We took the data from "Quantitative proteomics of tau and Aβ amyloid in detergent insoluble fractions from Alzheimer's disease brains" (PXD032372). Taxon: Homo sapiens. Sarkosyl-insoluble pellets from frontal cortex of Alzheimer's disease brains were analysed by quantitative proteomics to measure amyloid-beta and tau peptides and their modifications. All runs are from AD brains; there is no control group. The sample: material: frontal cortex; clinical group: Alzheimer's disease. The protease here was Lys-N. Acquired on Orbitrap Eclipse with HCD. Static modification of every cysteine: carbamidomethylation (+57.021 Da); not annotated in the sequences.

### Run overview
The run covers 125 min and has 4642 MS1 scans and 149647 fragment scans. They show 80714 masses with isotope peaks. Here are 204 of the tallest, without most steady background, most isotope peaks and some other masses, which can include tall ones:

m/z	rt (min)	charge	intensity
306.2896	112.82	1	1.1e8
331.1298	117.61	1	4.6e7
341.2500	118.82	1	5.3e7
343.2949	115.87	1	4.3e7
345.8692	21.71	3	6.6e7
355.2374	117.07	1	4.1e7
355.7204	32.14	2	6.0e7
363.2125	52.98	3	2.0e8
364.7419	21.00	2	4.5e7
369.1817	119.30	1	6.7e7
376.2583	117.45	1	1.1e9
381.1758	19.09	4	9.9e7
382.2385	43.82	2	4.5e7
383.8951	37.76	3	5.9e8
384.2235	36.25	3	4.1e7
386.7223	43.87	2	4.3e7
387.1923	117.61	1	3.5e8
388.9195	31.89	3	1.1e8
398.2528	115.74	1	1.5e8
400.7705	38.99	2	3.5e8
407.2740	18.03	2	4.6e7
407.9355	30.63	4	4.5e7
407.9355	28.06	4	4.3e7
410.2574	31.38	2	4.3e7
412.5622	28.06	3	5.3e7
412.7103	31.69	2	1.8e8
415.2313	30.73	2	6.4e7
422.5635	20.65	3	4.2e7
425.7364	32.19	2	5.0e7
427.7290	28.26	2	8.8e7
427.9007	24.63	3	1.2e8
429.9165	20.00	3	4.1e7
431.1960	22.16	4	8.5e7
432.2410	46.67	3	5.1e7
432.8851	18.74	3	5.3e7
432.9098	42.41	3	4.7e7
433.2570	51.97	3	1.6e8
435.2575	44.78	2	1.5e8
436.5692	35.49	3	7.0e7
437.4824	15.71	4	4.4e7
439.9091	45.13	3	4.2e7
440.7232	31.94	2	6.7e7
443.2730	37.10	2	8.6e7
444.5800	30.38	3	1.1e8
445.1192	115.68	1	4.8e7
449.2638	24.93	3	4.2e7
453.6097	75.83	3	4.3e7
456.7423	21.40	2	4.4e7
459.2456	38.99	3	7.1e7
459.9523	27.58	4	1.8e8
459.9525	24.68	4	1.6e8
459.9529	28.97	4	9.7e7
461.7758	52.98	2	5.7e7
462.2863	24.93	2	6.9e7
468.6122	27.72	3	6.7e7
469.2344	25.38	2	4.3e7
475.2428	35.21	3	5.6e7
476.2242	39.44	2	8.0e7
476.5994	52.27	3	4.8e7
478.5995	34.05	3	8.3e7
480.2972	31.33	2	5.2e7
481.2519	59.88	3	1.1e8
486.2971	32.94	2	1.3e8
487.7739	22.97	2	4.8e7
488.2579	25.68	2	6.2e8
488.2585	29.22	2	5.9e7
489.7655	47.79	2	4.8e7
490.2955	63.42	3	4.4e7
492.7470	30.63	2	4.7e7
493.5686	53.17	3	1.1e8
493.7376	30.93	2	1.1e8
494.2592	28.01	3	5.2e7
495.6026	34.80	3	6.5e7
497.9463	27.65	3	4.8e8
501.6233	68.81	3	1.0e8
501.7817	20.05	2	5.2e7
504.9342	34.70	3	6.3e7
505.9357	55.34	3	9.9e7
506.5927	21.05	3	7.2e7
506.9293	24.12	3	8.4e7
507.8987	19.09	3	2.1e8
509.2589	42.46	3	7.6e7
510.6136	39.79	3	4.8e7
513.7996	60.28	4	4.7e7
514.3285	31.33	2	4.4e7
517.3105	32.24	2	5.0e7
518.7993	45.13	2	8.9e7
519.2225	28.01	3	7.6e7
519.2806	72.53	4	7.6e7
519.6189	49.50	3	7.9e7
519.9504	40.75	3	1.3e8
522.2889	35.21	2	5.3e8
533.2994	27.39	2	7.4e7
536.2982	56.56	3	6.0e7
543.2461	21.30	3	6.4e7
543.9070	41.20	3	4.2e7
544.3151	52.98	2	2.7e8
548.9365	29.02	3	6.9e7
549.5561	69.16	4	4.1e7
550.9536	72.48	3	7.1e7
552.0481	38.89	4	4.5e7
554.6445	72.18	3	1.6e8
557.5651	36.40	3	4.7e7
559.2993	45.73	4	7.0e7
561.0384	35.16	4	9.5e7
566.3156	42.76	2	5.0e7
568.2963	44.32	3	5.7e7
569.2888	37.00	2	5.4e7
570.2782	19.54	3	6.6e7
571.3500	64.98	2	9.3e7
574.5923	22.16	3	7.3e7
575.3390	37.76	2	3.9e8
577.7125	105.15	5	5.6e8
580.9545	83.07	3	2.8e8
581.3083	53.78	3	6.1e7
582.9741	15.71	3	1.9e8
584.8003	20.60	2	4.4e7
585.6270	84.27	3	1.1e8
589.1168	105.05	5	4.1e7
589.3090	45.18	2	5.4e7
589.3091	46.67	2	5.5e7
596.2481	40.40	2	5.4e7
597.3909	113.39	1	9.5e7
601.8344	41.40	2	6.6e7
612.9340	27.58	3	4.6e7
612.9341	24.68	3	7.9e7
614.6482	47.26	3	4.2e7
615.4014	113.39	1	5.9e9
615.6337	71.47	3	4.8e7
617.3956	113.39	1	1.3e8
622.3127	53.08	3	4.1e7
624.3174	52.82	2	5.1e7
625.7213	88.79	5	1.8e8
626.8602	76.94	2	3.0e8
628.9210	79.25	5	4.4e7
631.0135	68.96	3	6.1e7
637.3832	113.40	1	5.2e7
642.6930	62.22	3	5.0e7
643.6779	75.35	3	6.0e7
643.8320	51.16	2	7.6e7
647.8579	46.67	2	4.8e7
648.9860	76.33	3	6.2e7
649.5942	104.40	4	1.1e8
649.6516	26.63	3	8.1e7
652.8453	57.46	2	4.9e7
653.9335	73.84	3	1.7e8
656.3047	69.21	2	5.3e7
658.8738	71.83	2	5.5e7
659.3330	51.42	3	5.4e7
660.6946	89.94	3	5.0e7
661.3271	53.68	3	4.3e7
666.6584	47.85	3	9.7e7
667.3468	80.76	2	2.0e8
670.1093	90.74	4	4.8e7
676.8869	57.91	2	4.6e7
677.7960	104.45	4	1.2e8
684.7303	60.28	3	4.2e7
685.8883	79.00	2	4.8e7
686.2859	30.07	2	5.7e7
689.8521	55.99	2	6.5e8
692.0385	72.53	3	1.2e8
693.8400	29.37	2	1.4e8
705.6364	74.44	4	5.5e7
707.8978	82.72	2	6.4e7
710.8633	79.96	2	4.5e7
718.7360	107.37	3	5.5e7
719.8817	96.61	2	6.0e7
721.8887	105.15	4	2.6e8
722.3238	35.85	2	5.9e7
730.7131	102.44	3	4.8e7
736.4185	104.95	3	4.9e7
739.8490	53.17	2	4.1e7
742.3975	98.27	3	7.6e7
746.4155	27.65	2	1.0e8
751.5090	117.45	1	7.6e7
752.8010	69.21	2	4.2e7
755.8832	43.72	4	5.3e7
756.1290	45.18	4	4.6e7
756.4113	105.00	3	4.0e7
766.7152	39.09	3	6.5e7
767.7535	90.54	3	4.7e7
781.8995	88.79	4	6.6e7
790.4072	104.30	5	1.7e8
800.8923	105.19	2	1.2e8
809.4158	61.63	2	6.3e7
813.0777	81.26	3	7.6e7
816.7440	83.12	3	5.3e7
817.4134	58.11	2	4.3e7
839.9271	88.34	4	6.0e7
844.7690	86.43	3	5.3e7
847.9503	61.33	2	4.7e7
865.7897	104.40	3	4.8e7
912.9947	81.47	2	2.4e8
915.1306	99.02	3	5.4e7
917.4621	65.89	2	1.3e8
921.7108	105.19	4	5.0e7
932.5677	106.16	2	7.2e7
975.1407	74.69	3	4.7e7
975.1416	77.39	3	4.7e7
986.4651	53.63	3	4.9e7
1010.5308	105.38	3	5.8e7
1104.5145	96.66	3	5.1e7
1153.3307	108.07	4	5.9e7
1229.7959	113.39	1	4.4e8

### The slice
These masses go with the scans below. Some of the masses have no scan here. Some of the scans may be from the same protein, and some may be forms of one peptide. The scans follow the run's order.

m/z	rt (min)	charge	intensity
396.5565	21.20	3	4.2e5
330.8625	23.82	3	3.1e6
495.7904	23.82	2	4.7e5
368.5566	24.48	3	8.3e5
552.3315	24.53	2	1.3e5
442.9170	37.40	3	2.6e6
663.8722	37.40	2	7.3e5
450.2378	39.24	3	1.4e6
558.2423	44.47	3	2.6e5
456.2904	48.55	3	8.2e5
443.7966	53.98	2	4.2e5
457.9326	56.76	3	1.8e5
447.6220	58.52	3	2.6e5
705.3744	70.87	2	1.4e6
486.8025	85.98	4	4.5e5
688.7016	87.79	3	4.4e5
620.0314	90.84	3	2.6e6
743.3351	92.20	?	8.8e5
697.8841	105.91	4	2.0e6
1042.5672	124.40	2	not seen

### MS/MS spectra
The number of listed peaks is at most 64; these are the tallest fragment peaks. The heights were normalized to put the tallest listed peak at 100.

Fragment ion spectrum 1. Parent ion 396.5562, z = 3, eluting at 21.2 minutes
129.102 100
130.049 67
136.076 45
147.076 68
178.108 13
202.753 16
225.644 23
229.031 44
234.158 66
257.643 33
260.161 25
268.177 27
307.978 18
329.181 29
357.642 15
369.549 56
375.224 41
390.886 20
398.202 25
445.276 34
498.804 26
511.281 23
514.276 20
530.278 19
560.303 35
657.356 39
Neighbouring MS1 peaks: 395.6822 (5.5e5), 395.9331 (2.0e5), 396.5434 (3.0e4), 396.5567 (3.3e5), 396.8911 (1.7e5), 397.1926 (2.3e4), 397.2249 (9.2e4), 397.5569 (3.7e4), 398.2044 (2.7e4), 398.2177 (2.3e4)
Candidate: KRVM[Oxidation]PDGKIQ, 0.99
Fragment matches:
129.102 100 unassigned
130.049 67 y1-17
136.076 45 unassigned
147.076 68 y1
178.108 13 unassigned
202.753 16 unassigned
225.644 23 unassigned
229.031 44 unassigned
234.158 66 unassigned
257.643 33 b4-17^2
260.161 25 y2
268.177 27 b2-17
307.978 18 unassigned
329.181 29 y6^2
357.642 15 unassigned
369.549 56 unassigned
375.224 41 precursor-64^3
390.886 20 unassigned
398.202 25 PDGK internal
445.276 34 y4
498.804 26 unassigned
511.281 23 unassigned
514.276 20 b4-17
530.278 19 unassigned
560.303 35 y5
657.356 39 y6

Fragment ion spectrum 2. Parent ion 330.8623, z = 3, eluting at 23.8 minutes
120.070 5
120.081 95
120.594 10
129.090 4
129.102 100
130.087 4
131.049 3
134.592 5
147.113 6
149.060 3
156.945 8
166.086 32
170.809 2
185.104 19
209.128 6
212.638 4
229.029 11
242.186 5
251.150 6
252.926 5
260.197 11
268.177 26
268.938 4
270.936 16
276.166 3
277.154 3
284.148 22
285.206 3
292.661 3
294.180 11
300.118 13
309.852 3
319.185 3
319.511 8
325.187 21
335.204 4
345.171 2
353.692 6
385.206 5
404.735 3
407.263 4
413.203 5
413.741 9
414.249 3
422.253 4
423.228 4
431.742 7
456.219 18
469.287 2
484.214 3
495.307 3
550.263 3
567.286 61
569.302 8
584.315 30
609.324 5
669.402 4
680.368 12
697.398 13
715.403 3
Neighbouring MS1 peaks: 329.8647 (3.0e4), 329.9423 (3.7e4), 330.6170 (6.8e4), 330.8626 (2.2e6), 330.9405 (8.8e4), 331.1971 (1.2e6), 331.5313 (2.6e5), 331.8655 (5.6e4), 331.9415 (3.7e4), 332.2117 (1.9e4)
Candidate: KRPSDIKF, 0.99
Fragment matches:
120.070 5 unassigned
120.081 95 imm. F
120.594 10 unassigned
129.090 4 unassigned
129.102 100 unassigned
130.087 4 unassigned
131.049 3 unassigned
134.592 5 b2-17^2
147.113 6 unassigned
149.060 3 unassigned
156.945 8 unassigned
166.086 32 y1
170.809 2 unassigned
185.104 19 unassigned
209.128 6 unassigned
212.638 4 unassigned
229.029 11 unassigned
242.186 5 IK internal
251.150 6 unassigned
252.926 5 unassigned
260.197 11 unassigned
268.177 26 b2-17
268.938 4 unassigned
270.936 16 unassigned
276.166 3 unassigned
277.154 3 y2-17
284.148 22 b5-17^2
285.206 3 b2
292.661 3 b5^2
294.180 11 y2
300.118 13 PSD internal
309.852 3 unassigned
319.185 3 unassigned
319.511 8 unassigned
325.187 21 precursor-17^3
335.204 4 unassigned
345.171 2 unassigned
353.692 6 y6^2
385.206 5 unassigned
404.735 3 b7-17^2
407.263 4 y3
413.203 5 PSDI internal
413.741 9 unassigned
414.249 3 unassigned
422.253 4 unassigned
423.228 4 y7-17^2
431.742 7 y7^2
456.219 18 RPSD internal
469.287 2 b4
484.214 3 unassigned
495.307 3 unassigned
550.263 3 unassigned
567.286 61 b5-17
569.302 8 unassigned
584.315 30 b5
609.324 5 y5
669.402 4 a6
680.368 12 b6-17
697.398 13 b6
715.403 3 unassigned

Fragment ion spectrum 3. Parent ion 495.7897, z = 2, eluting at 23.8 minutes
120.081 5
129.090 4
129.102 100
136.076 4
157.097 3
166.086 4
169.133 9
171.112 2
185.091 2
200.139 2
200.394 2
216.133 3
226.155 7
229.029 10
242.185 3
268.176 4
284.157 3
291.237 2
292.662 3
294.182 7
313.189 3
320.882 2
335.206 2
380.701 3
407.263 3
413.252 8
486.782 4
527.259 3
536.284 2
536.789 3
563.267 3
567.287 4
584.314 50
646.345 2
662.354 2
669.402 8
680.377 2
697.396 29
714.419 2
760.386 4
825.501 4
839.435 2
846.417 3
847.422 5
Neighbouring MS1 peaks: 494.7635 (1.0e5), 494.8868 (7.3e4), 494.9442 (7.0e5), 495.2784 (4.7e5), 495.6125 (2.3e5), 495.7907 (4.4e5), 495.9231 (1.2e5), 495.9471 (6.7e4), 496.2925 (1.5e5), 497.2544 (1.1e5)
The same neutral mass as scan 2, at another charge and at about the same time. Recurring here: that scan's b5, b5^2, b6, y1, y2 and y3.
Candidate: KRPSDIKF, 0.90
Fragment matches:
120.081 5 imm. F
129.090 4 unassigned
129.102 100 unassigned
136.076 4 unassigned
157.097 3 unassigned
166.086 4 y1
169.133 9 unassigned
171.112 2 unassigned
185.091 2 unassigned
200.139 2 unassigned
200.394 2 unassigned
216.133 3 unassigned
226.155 7 unassigned
229.029 10 unassigned
242.185 3 unassigned
268.176 4 b2-17
284.157 3 unassigned
291.237 2 unassigned
292.662 3 b5^2
294.182 7 y2
313.189 3 unassigned
320.882 2 unassigned
335.206 2 unassigned
380.701 3 unassigned
407.263 3 y3
413.252 8 b7^2
486.782 4 precursor-18^2
527.259 3 unassigned
536.284 2 unassigned
536.789 3 unassigned
563.267 3 unassigned
567.287 4 b5-17
584.314 50 b5
646.345 2 unassigned
662.354 2 unassigned
669.402 8 a6
680.377 2 b6-17
697.396 29 b6
714.419 2 unassigned
760.386 4 unassigned
825.501 4 b7
839.435 2 unassigned
846.417 3 unassigned
847.422 5 unassigned

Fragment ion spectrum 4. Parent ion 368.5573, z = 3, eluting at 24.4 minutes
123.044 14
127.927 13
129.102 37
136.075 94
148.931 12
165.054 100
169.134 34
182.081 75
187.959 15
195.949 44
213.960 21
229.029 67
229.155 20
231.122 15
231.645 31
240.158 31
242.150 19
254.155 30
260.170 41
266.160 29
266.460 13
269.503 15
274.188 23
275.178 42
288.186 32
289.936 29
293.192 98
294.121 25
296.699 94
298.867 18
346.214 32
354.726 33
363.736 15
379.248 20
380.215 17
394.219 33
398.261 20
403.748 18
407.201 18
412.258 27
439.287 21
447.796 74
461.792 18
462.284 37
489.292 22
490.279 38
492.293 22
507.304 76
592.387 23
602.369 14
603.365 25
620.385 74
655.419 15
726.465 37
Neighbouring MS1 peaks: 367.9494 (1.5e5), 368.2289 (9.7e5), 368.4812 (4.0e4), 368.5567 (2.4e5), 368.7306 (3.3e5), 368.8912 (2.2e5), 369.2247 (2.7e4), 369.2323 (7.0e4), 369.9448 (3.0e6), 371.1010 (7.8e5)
Candidate: KERIKAPVY, 0.90
Fragment matches:
123.044 14 unassigned
127.927 13 unassigned
129.102 37 unassigned
136.075 94 imm. Y
148.931 12 unassigned
165.054 100 unassigned
169.134 34 unassigned
182.081 75 y1
187.959 15 unassigned
195.949 44 unassigned
213.960 21 unassigned
229.029 67 unassigned
229.155 20 unassigned
231.122 15 unassigned
231.645 31 unassigned
240.158 31 unassigned
242.150 19 unassigned
254.155 30 unassigned
260.170 41 unassigned
266.160 29 unassigned
266.460 13 unassigned
269.503 15 unassigned
274.188 23 unassigned
275.178 42 unassigned
288.186 32 unassigned
289.936 29 unassigned
293.192 98 unassigned
294.121 25 unassigned
296.699 94 unassigned
298.867 18 unassigned
346.214 32 unassigned
354.726 33 b6-18^2
363.736 15 b6^2
379.248 20 unassigned
380.215 17 unassigned
394.219 33 unassigned
398.261 20 unassigned
403.748 18 b7-17^2
407.201 18 unassigned
412.258 27 b7^2
439.287 21 unassigned
447.796 74 unassigned
461.792 18 b8^2
462.284 37 unassigned
489.292 22 unassigned
490.279 38 unassigned
492.293 22 unassigned
507.304 76 unassigned
592.387 23 unassigned
602.369 14 unassigned
603.365 25 unassigned
620.385 74 unassigned
655.419 15 b5
726.465 37 b6

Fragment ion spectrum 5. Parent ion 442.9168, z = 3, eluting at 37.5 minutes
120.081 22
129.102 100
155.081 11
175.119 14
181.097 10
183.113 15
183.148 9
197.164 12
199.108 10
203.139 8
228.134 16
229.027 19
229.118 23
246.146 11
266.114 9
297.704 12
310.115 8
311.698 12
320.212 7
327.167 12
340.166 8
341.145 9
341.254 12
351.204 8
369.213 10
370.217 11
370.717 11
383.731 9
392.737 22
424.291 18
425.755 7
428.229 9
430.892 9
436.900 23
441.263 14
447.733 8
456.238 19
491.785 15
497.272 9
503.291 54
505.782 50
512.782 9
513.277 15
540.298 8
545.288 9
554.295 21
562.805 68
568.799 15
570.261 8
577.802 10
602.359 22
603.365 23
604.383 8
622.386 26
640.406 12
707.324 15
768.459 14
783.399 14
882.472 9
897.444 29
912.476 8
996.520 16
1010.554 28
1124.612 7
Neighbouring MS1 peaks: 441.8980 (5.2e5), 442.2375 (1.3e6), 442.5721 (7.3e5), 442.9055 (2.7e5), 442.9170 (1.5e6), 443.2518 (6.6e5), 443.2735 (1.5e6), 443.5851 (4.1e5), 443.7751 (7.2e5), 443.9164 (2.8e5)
Candidate: KVGIRETPENLA, 0.90
Fragment matches:
120.081 22 unassigned
129.102 100 unassigned
155.081 11 unassigned
175.119 14 unassigned
181.097 10 unassigned
183.113 15 unassigned
183.148 9 unassigned
197.164 12 unassigned
199.108 10 unassigned
203.139 8 y2
228.134 16 unassigned
229.027 19 unassigned
229.118 23 unassigned
246.146 11 unassigned
266.114 9 unassigned
297.704 12 unassigned
310.115 8 unassigned
311.698 12 unassigned
320.212 7 unassigned
327.167 12 unassigned
340.166 8 unassigned
341.145 9 PEN internal
341.254 12 unassigned
351.204 8 unassigned
369.213 10 unassigned
370.217 11 unassigned
370.717 11 unassigned
383.731 9 b7-18^2
392.737 22 b7^2
424.291 18 unassigned
425.755 7 unassigned
428.229 9 unassigned
430.892 9 unassigned
436.900 23 unassigned
441.263 14 b8^2
447.733 8 unassigned
456.238 19 y8-18^2
491.785 15 unassigned
497.272 9 b9-17^2
503.291 54 unassigned
505.782 50 b9^2
512.782 9 y9-18^2
513.277 15 unassigned
540.298 8 unassigned
545.288 9 unassigned
554.295 21 b10-17^2
562.805 68 b10^2
568.799 15 unassigned
570.261 8 unassigned
577.802 10 unassigned
602.359 22 unassigned
603.365 23 unassigned
604.383 8 unassigned
622.386 26 unassigned
640.406 12 unassigned
707.324 15 unassigned
768.459 14 unassigned
783.399 14 unassigned
882.472 9 unassigned
897.444 29 unassigned
912.476 8 unassigned
996.520 16 unassigned
1010.554 28 b9
1124.612 7 b10

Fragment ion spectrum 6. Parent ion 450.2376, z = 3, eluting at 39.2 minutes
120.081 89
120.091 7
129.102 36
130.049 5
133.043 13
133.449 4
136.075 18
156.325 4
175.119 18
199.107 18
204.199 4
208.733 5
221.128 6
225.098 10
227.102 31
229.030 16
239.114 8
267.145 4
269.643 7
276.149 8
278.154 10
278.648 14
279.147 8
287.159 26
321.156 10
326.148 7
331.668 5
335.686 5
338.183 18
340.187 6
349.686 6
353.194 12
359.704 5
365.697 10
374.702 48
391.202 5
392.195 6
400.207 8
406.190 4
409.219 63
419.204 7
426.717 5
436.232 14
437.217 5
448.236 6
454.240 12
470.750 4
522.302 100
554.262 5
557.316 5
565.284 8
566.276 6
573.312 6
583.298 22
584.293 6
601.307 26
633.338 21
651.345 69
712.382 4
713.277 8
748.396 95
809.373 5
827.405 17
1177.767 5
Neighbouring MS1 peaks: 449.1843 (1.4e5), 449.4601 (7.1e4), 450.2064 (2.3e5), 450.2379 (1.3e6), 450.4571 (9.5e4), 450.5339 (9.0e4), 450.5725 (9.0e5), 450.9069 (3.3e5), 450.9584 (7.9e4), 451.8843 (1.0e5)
Candidate: KSHTFPELAYR, 0.99
Fragment matches:
120.081 89 imm. F
120.091 7 unassigned
129.102 36 unassigned
130.049 5 unassigned
133.043 13 unassigned
133.449 4 unassigned
136.075 18 imm. Y
156.325 4 unassigned
175.119 18 y1
199.107 18 b2-17
204.199 4 unassigned
208.733 5 unassigned
221.128 6 unassigned
225.098 10 SH internal
227.102 31 PE internal
229.030 16 unassigned
239.114 8 HT internal
267.145 4 unassigned
269.643 7 unassigned
276.149 8 unassigned
278.154 10 unassigned
278.648 14 unassigned
279.147 8 unassigned
287.159 26 unassigned
321.156 10 y2-17
326.148 7 SHT internal
331.668 5 unassigned
335.686 5 unassigned
338.183 18 y2
340.187 6 PEL internal
349.686 6 b6^2
353.194 12 b3
359.704 5 unassigned
365.697 10 y6-18^2
374.702 48 y6^2
391.202 5 unassigned
392.195 6 y3-17
400.207 8 unassigned
406.190 4 unassigned
409.219 63 y3
419.204 7 unassigned
426.717 5 unassigned
436.232 14 b4-18
437.217 5 b4-17
448.236 6 y7^2
454.240 12 b4
470.750 4 b8^2
522.302 100 y4
554.262 5 unassigned
557.316 5 unassigned
565.284 8 unassigned
566.276 6 unassigned
573.312 6 a5
583.298 22 b5-18
584.293 6 unassigned
601.307 26 b5
633.338 21 y5-18
651.345 69 y5
712.382 4 unassigned
713.277 8 unassigned
748.396 95 y6
809.373 5 unassigned
827.405 17 b7
1177.767 5 unassigned

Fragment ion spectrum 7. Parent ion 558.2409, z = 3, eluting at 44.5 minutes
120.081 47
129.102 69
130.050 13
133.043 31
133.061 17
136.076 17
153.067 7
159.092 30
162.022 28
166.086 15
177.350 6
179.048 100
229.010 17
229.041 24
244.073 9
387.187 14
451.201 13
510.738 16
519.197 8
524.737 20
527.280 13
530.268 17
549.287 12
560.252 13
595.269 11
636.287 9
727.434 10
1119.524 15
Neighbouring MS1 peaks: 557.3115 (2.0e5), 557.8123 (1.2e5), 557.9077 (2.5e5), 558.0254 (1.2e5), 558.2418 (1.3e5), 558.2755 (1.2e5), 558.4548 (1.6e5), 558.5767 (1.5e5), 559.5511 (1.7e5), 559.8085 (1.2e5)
Candidate: KTYHPNCFACTIC at M+1, 0.90
Fragment matches:
120.081 47 imm. F
129.102 69 unassigned
130.050 13 unassigned
133.043 31 imm. C(cam)
133.061 17 unassigned
136.076 17 imm. Y
153.067 7 unassigned
159.092 30 unassigned
162.022 28 unassigned
166.086 15 unassigned
177.350 6 unassigned
179.048 100 y1
229.010 17 unassigned
229.041 24 unassigned
244.073 9 unassigned
387.187 14 unassigned
451.201 13 b7^2
510.738 16 unassigned
519.197 8 PNCF internal
524.737 20 b8^2
527.280 13 unassigned
530.268 17 b4
549.287 12 unassigned
560.252 13 b9^2
595.269 11 unassigned
636.287 9 unassigned
727.434 10 unassigned
1119.524 15 unassigned

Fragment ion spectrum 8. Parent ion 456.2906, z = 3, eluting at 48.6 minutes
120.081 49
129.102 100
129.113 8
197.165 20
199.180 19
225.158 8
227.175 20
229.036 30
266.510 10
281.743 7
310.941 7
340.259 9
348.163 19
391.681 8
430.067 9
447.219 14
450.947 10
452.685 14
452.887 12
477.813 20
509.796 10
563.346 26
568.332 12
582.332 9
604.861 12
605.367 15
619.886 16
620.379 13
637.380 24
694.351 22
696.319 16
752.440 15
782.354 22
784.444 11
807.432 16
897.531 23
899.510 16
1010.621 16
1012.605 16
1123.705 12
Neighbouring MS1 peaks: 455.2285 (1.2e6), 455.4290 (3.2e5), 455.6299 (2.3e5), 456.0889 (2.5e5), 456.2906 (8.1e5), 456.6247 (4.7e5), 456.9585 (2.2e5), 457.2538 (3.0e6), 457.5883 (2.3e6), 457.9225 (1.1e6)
Candidate: KLILFPRKPSAP, 0.90
Fragment matches:
120.081 49 imm. F
129.102 100 unassigned
129.113 8 imm. R
197.165 20 unassigned
199.180 19 unassigned
225.158 8 b2-17
227.175 20 unassigned
229.036 30 unassigned
266.510 10 unassigned
281.743 7 unassigned
310.941 7 unassigned
340.259 9 LIL internal
348.163 19 unassigned
391.681 8 unassigned
430.067 9 unassigned
447.219 14 unassigned
450.947 10 unassigned
452.685 14 unassigned
452.887 12 unassigned
477.813 20 unassigned
509.796 10 unassigned
563.346 26 y10^2
568.332 12 unassigned
582.332 9 unassigned
604.861 12 unassigned
605.367 15 unassigned
619.886 16 y11^2
620.379 13 unassigned
637.380 24 y6-18
694.351 22 unassigned
696.319 16 unassigned
752.440 15 y7
782.354 22 unassigned
784.444 11 unassigned
807.432 16 unassigned
897.531 23 unassigned
899.510 16 y8
1010.621 16 unassigned
1012.605 16 y9
1123.705 12 unassigned

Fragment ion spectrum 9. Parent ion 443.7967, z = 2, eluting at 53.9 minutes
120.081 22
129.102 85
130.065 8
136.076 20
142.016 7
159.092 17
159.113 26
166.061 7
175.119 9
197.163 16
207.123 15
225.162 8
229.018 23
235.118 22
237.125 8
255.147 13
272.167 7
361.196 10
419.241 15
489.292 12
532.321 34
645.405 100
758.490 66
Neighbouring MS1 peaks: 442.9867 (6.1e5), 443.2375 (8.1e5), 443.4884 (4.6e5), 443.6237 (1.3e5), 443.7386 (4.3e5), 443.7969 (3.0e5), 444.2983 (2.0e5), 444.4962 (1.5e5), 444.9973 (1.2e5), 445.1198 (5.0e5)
Relative to scan 8, this peptide measures about 480.27 Da lighter. Moved by the same mass: that scan's y7 to 272.167 (y2 here), y8 to 419.241 (y3 here), y9 to 532.321 (y4 here).
Candidate: KLILFPR, 0.99
Fragment matches:
120.081 22 imm. F
129.102 85 unassigned
130.065 8 unassigned
136.076 20 unassigned
142.016 7 unassigned
159.092 17 unassigned
159.113 26 unassigned
166.061 7 unassigned
175.119 9 y1
197.163 16 unassigned
207.123 15 unassigned
225.162 8 b2-17
229.018 23 unassigned
235.118 22 unassigned
237.125 8 unassigned
255.147 13 y2-17
272.167 7 y2
361.196 10 unassigned
419.241 15 y3
489.292 12 unassigned
532.321 34 y4
645.405 100 y5
758.490 66 y6

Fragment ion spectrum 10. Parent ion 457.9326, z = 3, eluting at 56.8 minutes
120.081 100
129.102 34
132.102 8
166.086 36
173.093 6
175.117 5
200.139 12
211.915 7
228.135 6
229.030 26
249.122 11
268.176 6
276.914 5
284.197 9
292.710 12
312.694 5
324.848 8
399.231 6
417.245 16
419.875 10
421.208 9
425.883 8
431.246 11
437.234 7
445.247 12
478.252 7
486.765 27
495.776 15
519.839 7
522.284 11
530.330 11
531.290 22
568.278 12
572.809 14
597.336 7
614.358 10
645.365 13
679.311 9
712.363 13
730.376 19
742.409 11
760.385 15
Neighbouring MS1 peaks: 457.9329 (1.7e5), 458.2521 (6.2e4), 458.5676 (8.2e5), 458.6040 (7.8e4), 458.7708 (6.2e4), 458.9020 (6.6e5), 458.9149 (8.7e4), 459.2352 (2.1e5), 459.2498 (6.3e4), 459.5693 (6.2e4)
Candidate: KKELIDDIERL, 0.99
Fragment matches:
120.081 100 unassigned
129.102 34 b2^2
132.102 8 y1
166.086 36 unassigned
173.093 6 unassigned
175.117 5 unassigned
200.139 12 unassigned
211.915 7 unassigned
228.135 6 unassigned
229.030 26 unassigned
249.122 11 unassigned
268.176 6 unassigned
276.914 5 unassigned
284.197 9 unassigned
292.710 12 unassigned
312.694 5 unassigned
324.848 8 unassigned
399.231 6 y3-18
417.245 16 y3
419.875 10 unassigned
421.208 9 unassigned
425.883 8 unassigned
431.246 11 unassigned
437.234 7 y7^2
445.247 12 unassigned
478.252 7 unassigned
486.765 27 unassigned
495.776 15 unassigned
519.839 7 unassigned
522.284 11 unassigned
530.330 11 y4
531.290 22 unassigned
568.278 12 unassigned
572.809 14 unassigned
597.336 7 unassigned
614.358 10 unassigned
645.365 13 y5
679.311 9 unassigned
712.363 13 unassigned
730.376 19 unassigned
742.409 11 unassigned
760.385 15 y6

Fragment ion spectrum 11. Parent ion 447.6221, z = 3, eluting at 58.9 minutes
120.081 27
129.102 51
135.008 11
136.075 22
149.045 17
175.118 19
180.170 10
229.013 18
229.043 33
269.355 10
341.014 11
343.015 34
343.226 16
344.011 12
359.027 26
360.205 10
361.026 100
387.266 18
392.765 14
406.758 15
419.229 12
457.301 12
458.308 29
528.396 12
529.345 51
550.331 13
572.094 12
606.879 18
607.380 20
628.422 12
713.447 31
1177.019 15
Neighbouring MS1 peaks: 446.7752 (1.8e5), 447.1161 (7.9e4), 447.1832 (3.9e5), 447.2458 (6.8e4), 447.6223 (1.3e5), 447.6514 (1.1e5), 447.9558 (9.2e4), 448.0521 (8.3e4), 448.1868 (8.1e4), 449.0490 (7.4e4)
Candidate: KIRPFAVAAVLR, 0.99
Fragment matches:
120.081 27 imm. F
129.102 51 unassigned
135.008 11 unassigned
136.075 22 unassigned
149.045 17 unassigned
175.118 19 y1
180.170 10 unassigned
229.013 18 unassigned
229.043 33 unassigned
269.355 10 unassigned
341.014 11 unassigned
343.015 34 unassigned
343.226 16 unassigned
344.011 12 unassigned
359.027 26 unassigned
360.205 10 unassigned
361.026 100 unassigned
387.266 18 y3
392.765 14 unassigned
406.758 15 b7^2
419.229 12 unassigned
457.301 12 unassigned
458.308 29 y4
528.396 12 unassigned
529.345 51 y5
550.331 13 y10^2
572.094 12 unassigned
606.879 18 y11^2
607.380 20 y11^2 iso1
628.422 12 y6
713.447 31 b6
1177.019 15 unassigned

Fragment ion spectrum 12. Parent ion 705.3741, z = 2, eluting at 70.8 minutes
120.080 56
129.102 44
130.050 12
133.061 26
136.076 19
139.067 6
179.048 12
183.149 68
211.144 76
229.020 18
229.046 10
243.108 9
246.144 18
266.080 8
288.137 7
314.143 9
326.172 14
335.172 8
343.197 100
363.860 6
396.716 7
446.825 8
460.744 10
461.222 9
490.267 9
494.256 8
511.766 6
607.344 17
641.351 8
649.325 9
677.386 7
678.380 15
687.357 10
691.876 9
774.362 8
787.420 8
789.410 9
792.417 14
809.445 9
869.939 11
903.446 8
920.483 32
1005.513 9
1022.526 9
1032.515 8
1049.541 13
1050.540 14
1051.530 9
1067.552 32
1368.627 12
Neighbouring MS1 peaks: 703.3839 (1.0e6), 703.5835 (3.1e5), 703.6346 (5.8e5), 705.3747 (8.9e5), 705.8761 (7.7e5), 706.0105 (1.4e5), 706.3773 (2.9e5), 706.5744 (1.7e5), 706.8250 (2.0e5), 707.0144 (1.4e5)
Candidate: KTYTIANQFPLN, 0.99
Fragment matches:
120.080 56 imm. F
129.102 44 unassigned
130.050 12 unassigned
133.061 26 y1
136.076 19 imm. Y
139.067 6 unassigned
179.048 12 unassigned
183.149 68 PL-28 internal
211.144 76 PL internal
229.020 18 unassigned
229.046 10 unassigned
243.108 9 NQ internal
246.144 18 y2
266.080 8 unassigned
288.137 7 unassigned
314.143 9 ANQ internal
326.172 14 y3-17
335.172 8 unassigned
343.197 100 y3
363.860 6 unassigned
396.716 7 b7^2
446.825 8 unassigned
460.744 10 b8^2
461.222 9 unassigned
490.267 9 y4
494.256 8 b4
511.766 6 unassigned
607.344 17 b5
641.351 8 unassigned
649.325 9 unassigned
677.386 7 unassigned
678.380 15 b6
687.357 10 unassigned
691.876 9 unassigned
774.362 8 unassigned
787.420 8 unassigned
789.410 9 unassigned
792.417 14 b7
809.445 9 unassigned
869.939 11 unassigned
903.446 8 unassigned
920.483 32 b8
1005.513 9 unassigned
1022.526 9 unassigned
1032.515 8 unassigned
1049.541 13 b9-18
1050.540 14 b9-18 iso1
1051.530 9 unassigned
1067.552 32 b9
1368.627 12 unassigned

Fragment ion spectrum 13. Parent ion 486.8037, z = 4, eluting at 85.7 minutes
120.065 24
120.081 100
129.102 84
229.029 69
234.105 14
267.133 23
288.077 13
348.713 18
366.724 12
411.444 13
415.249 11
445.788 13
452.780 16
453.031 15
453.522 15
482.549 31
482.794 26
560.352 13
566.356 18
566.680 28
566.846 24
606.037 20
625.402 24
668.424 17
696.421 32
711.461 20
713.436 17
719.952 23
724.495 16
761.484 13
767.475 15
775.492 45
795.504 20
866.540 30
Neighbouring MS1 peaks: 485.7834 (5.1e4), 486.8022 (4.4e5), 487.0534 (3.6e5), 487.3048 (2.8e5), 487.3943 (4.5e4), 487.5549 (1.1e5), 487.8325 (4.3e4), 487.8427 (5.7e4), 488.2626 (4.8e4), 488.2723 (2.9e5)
Candidate: KIRPFAVAAVLRNIKFT, 0.90
Fragment matches:
120.065 24 y1
120.081 100 imm. F
129.102 84 unassigned
229.029 69 unassigned
234.105 14 unassigned
267.133 23 y2
288.077 13 unassigned
348.713 18 b6-17^2
366.724 12 unassigned
411.444 13 unassigned
415.249 11 unassigned
445.788 13 unassigned
452.780 16 unassigned
453.031 15 unassigned
453.522 15 unassigned
482.549 31 precursor-17^4
482.794 26 unassigned
560.352 13 unassigned
566.356 18 unassigned
566.680 28 unassigned
566.846 24 y10^2
606.037 20 y16^3
625.402 24 unassigned
668.424 17 unassigned
696.421 32 b6-17
711.461 20 unassigned
713.436 17 b6
719.952 23 unassigned
724.495 16 unassigned
761.484 13 unassigned
767.475 15 unassigned
775.492 45 b14^2
795.504 20 unassigned
866.540 30 b8-17

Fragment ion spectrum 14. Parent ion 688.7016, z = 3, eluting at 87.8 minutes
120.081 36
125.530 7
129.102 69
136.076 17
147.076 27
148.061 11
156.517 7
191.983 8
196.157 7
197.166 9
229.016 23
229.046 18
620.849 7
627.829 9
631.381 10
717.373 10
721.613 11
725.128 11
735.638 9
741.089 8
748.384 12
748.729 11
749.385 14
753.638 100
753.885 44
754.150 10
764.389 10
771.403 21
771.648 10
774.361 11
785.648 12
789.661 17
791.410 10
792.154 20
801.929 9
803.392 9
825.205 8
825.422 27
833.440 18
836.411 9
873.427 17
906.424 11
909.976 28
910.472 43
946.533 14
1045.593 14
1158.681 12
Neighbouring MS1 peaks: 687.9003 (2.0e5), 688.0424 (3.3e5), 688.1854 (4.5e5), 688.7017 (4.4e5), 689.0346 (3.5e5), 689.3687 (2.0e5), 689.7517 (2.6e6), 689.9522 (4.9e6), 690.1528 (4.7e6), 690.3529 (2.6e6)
Candidate: KLFEISDIVIKDSNTDVGA, 0.90
Fragment matches:
120.081 36 imm. F
125.530 7 unassigned
129.102 69 unassigned
136.076 17 unassigned
147.076 27 y2
148.061 11 unassigned
156.517 7 unassigned
191.983 8 unassigned
196.157 7 unassigned
197.166 9 unassigned
229.016 23 unassigned
229.046 18 unassigned
620.849 7 unassigned
627.829 9 unassigned
631.381 10 b5
717.373 10 y14^2
721.613 11 unassigned
725.128 11 unassigned
735.638 9 unassigned
741.089 8 unassigned
748.384 12 unassigned
748.729 11 unassigned
749.385 14 unassigned
753.638 100 unassigned
753.885 44 unassigned
754.150 10 unassigned
764.389 10 unassigned
771.403 21 unassigned
771.648 10 unassigned
774.361 11 unassigned
785.648 12 unassigned
789.661 17 unassigned
791.410 10 unassigned
792.154 20 unassigned
801.929 9 b14^2
803.392 9 unassigned
825.205 8 unassigned
825.422 27 unassigned
833.440 18 b7
836.411 9 unassigned
873.427 17 unassigned
906.424 11 y9
909.976 28 b16^2
910.472 43 b16^2 iso1
946.533 14 b8
1045.593 14 b9
1158.681 12 b10

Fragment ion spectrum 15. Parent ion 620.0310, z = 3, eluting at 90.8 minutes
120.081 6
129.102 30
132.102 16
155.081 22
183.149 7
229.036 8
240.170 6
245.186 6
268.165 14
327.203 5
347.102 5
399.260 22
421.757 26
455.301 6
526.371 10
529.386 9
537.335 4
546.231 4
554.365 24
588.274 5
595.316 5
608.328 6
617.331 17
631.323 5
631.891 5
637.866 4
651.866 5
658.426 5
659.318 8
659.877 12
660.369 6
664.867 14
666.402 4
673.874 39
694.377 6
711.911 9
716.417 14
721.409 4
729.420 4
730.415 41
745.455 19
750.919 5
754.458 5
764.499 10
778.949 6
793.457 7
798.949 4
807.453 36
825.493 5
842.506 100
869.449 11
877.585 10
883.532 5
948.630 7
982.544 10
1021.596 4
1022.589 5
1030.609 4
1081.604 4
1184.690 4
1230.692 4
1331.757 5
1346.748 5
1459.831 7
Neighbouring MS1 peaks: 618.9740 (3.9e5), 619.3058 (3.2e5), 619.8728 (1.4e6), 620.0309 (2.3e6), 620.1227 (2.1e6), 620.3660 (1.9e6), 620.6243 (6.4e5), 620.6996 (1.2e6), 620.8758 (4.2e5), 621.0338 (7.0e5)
Candidate: KTAEFQVARTTLLPGLL, 0.90
Fragment matches:
120.081 6 imm. F
129.102 30 unassigned
132.102 16 y1
155.081 22 unassigned
183.149 7 unassigned
229.036 8 unassigned
240.170 6 unassigned
245.186 6 y2
268.165 14 LPG internal
327.203 5 unassigned
347.102 5 unassigned
399.260 22 y4
421.757 26 unassigned
455.301 6 unassigned
526.371 10 unassigned
529.386 9 unassigned
537.335 4 unassigned
546.231 4 unassigned
554.365 24 unassigned
588.274 5 unassigned
595.316 5 unassigned
608.328 6 b11-18^2
617.331 17 b11^2
631.323 5 unassigned
631.891 5 unassigned
637.866 4 unassigned
651.866 5 unassigned
658.426 5 unassigned
659.318 8 unassigned
659.877 12 unassigned
660.369 6 unassigned
664.867 14 b12-18^2
666.402 4 unassigned
673.874 39 b12^2
694.377 6 unassigned
711.911 9 unassigned
716.417 14 unassigned
721.409 4 b13-18^2
729.420 4 unassigned
730.415 41 b13^2
745.455 19 unassigned
750.919 5 unassigned
754.458 5 unassigned
764.499 10 unassigned
778.949 6 b14^2
793.457 7 unassigned
798.949 4 b15-17^2
807.453 36 b15^2
825.493 5 unassigned
842.506 100 unassigned
869.449 11 unassigned
877.585 10 unassigned
883.532 5 unassigned
948.630 7 unassigned
982.544 10 unassigned
1021.596 4 unassigned
1022.589 5 unassigned
1030.609 4 unassigned
1081.604 4 unassigned
1184.690 4 unassigned
1230.692 4 unassigned
1331.757 5 unassigned
1346.748 5 b12
1459.831 7 b13
Looks chimeric with: KVNIVPLIAKADCLVPSEIRKL, charge 4, m/z 619.87; its peaks: 455.301 = b4; 554.365 = b5; 658.426 = y5; 745.455 = y6; 764.499 = b7; 842.506 = y7; 877.585 = b8; 948.630 = b9

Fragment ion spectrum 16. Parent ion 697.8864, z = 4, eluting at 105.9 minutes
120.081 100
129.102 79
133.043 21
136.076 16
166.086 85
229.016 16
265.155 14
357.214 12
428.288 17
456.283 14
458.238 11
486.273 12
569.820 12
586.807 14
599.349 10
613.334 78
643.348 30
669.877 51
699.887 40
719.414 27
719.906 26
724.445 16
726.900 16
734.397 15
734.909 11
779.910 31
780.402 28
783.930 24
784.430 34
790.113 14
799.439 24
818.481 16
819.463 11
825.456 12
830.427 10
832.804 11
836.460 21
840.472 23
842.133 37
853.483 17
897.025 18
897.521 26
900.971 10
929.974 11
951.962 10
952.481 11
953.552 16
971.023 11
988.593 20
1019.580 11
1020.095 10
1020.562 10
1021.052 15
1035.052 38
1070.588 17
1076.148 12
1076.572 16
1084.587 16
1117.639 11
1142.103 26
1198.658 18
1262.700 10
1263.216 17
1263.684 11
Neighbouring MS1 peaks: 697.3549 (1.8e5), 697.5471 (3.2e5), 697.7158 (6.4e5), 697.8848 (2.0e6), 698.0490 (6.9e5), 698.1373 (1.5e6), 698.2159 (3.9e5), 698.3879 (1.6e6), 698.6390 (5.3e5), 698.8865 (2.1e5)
Candidate: KIDVPANRYDLLCLEGLVRGLQVF, 0.99
Fragment matches:
120.081 100 imm. F
129.102 79 unassigned
133.043 21 imm. C(cam)
136.076 16 imm. Y
166.086 85 y1
229.016 16 unassigned
265.155 14 y2
357.214 12 b3
428.288 17 a4
456.283 14 b4
458.238 11 unassigned
486.273 12 unassigned
569.820 12 unassigned
586.807 14 b10^2
599.349 10 unassigned
613.334 78 unassigned
643.348 30 b11^2
669.877 51 unassigned
699.887 40 b12^2
719.414 27 y6
719.906 26 unassigned
724.445 16 unassigned
726.900 16 unassigned
734.397 15 unassigned
734.909 11 unassigned
779.910 31 b13^2
780.402 28 unassigned
783.930 24 unassigned
784.430 34 unassigned
790.113 14 unassigned
799.439 24 b21^3
818.481 16 y7
819.463 11 unassigned
825.456 12 unassigned
830.427 10 unassigned
832.804 11 unassigned
836.460 21 b14^2
840.472 23 unassigned
842.133 37 b22^3
853.483 17 unassigned
897.025 18 unassigned
897.521 26 unassigned
900.971 10 b15^2
929.974 11 unassigned
951.962 10 unassigned
952.481 11 unassigned
953.552 16 unassigned
971.023 11 unassigned
988.593 20 y9
1019.580 11 unassigned
1020.095 10 unassigned
1020.562 10 unassigned
1021.052 15 unassigned
1035.052 38 unassigned
1070.588 17 unassigned
1076.148 12 unassigned
1076.572 16 unassigned
1084.587 16 unassigned
1117.639 11 y10
1142.103 26 b20^2
1198.658 18 b21^2
1262.700 10 b22^2
1263.216 17 unassigned
1263.684 11 unassigned

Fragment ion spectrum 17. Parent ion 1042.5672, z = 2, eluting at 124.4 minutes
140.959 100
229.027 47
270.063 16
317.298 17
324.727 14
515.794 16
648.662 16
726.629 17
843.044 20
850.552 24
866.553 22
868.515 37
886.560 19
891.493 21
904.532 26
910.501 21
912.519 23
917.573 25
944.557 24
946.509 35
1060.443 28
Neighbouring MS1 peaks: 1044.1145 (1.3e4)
Candidate: no confident match

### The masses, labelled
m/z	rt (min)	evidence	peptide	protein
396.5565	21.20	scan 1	KRVM[Oxidation]PDGKIQ	FARSB
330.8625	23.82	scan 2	KRPSDIKF	FARSB
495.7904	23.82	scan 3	KRPSDIKF	FARSB
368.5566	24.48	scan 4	KERIKAPVY	FARSB
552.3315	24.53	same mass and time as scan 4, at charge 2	KERIKAPVY	FARSB
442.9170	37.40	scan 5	KVGIRETPENLA	FARSB
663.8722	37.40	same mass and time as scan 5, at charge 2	KVGIRETPENLA	FARSB
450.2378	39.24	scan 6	KSHTFPELAYR	FARSB
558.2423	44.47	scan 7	KTYHPNCFACTIC at M+1	ABLIM1
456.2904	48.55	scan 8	KLILFPRKPSAP	RPL13
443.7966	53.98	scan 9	KLILFPR	RPL13
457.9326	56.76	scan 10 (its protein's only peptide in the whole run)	KKELIDDIERL	CYTH3 (rests on one peptide)
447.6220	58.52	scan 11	KIRPFAVAAVLR	FARSB
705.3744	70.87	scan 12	KTYTIANQFPLN	FARSB
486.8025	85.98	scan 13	KIRPFAVAAVLRNIKFT	FARSB
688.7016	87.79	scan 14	KLFEISDIVIKDSNTDVGA	FARSB
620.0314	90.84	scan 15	KTAEFQVARTTLLPGLL	FARSB
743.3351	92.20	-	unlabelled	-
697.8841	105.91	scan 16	KIDVPANRYDLLCLEGLVRGLQVF	FARSB
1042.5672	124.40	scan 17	unlabelled	-

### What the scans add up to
- Scans 1, 2, 3, 4, 5, 6, 11, 12, 13, 14, 15 and 16: 11 peptides of Phenylalanine--tRNA ligase beta subunit (FARSB, Q9NSD9). These scans cover residues 64-106, 116-132, 176-183, 295-305, 317-328, 383-394, 443-459 and 473-491 of its 589 residues.
- Scans 8 and 9: 2 peptides of Large ribosomal subunit protein eL13 (RPL13, P26373). These scans cover residues 123-134 of its 211 residues.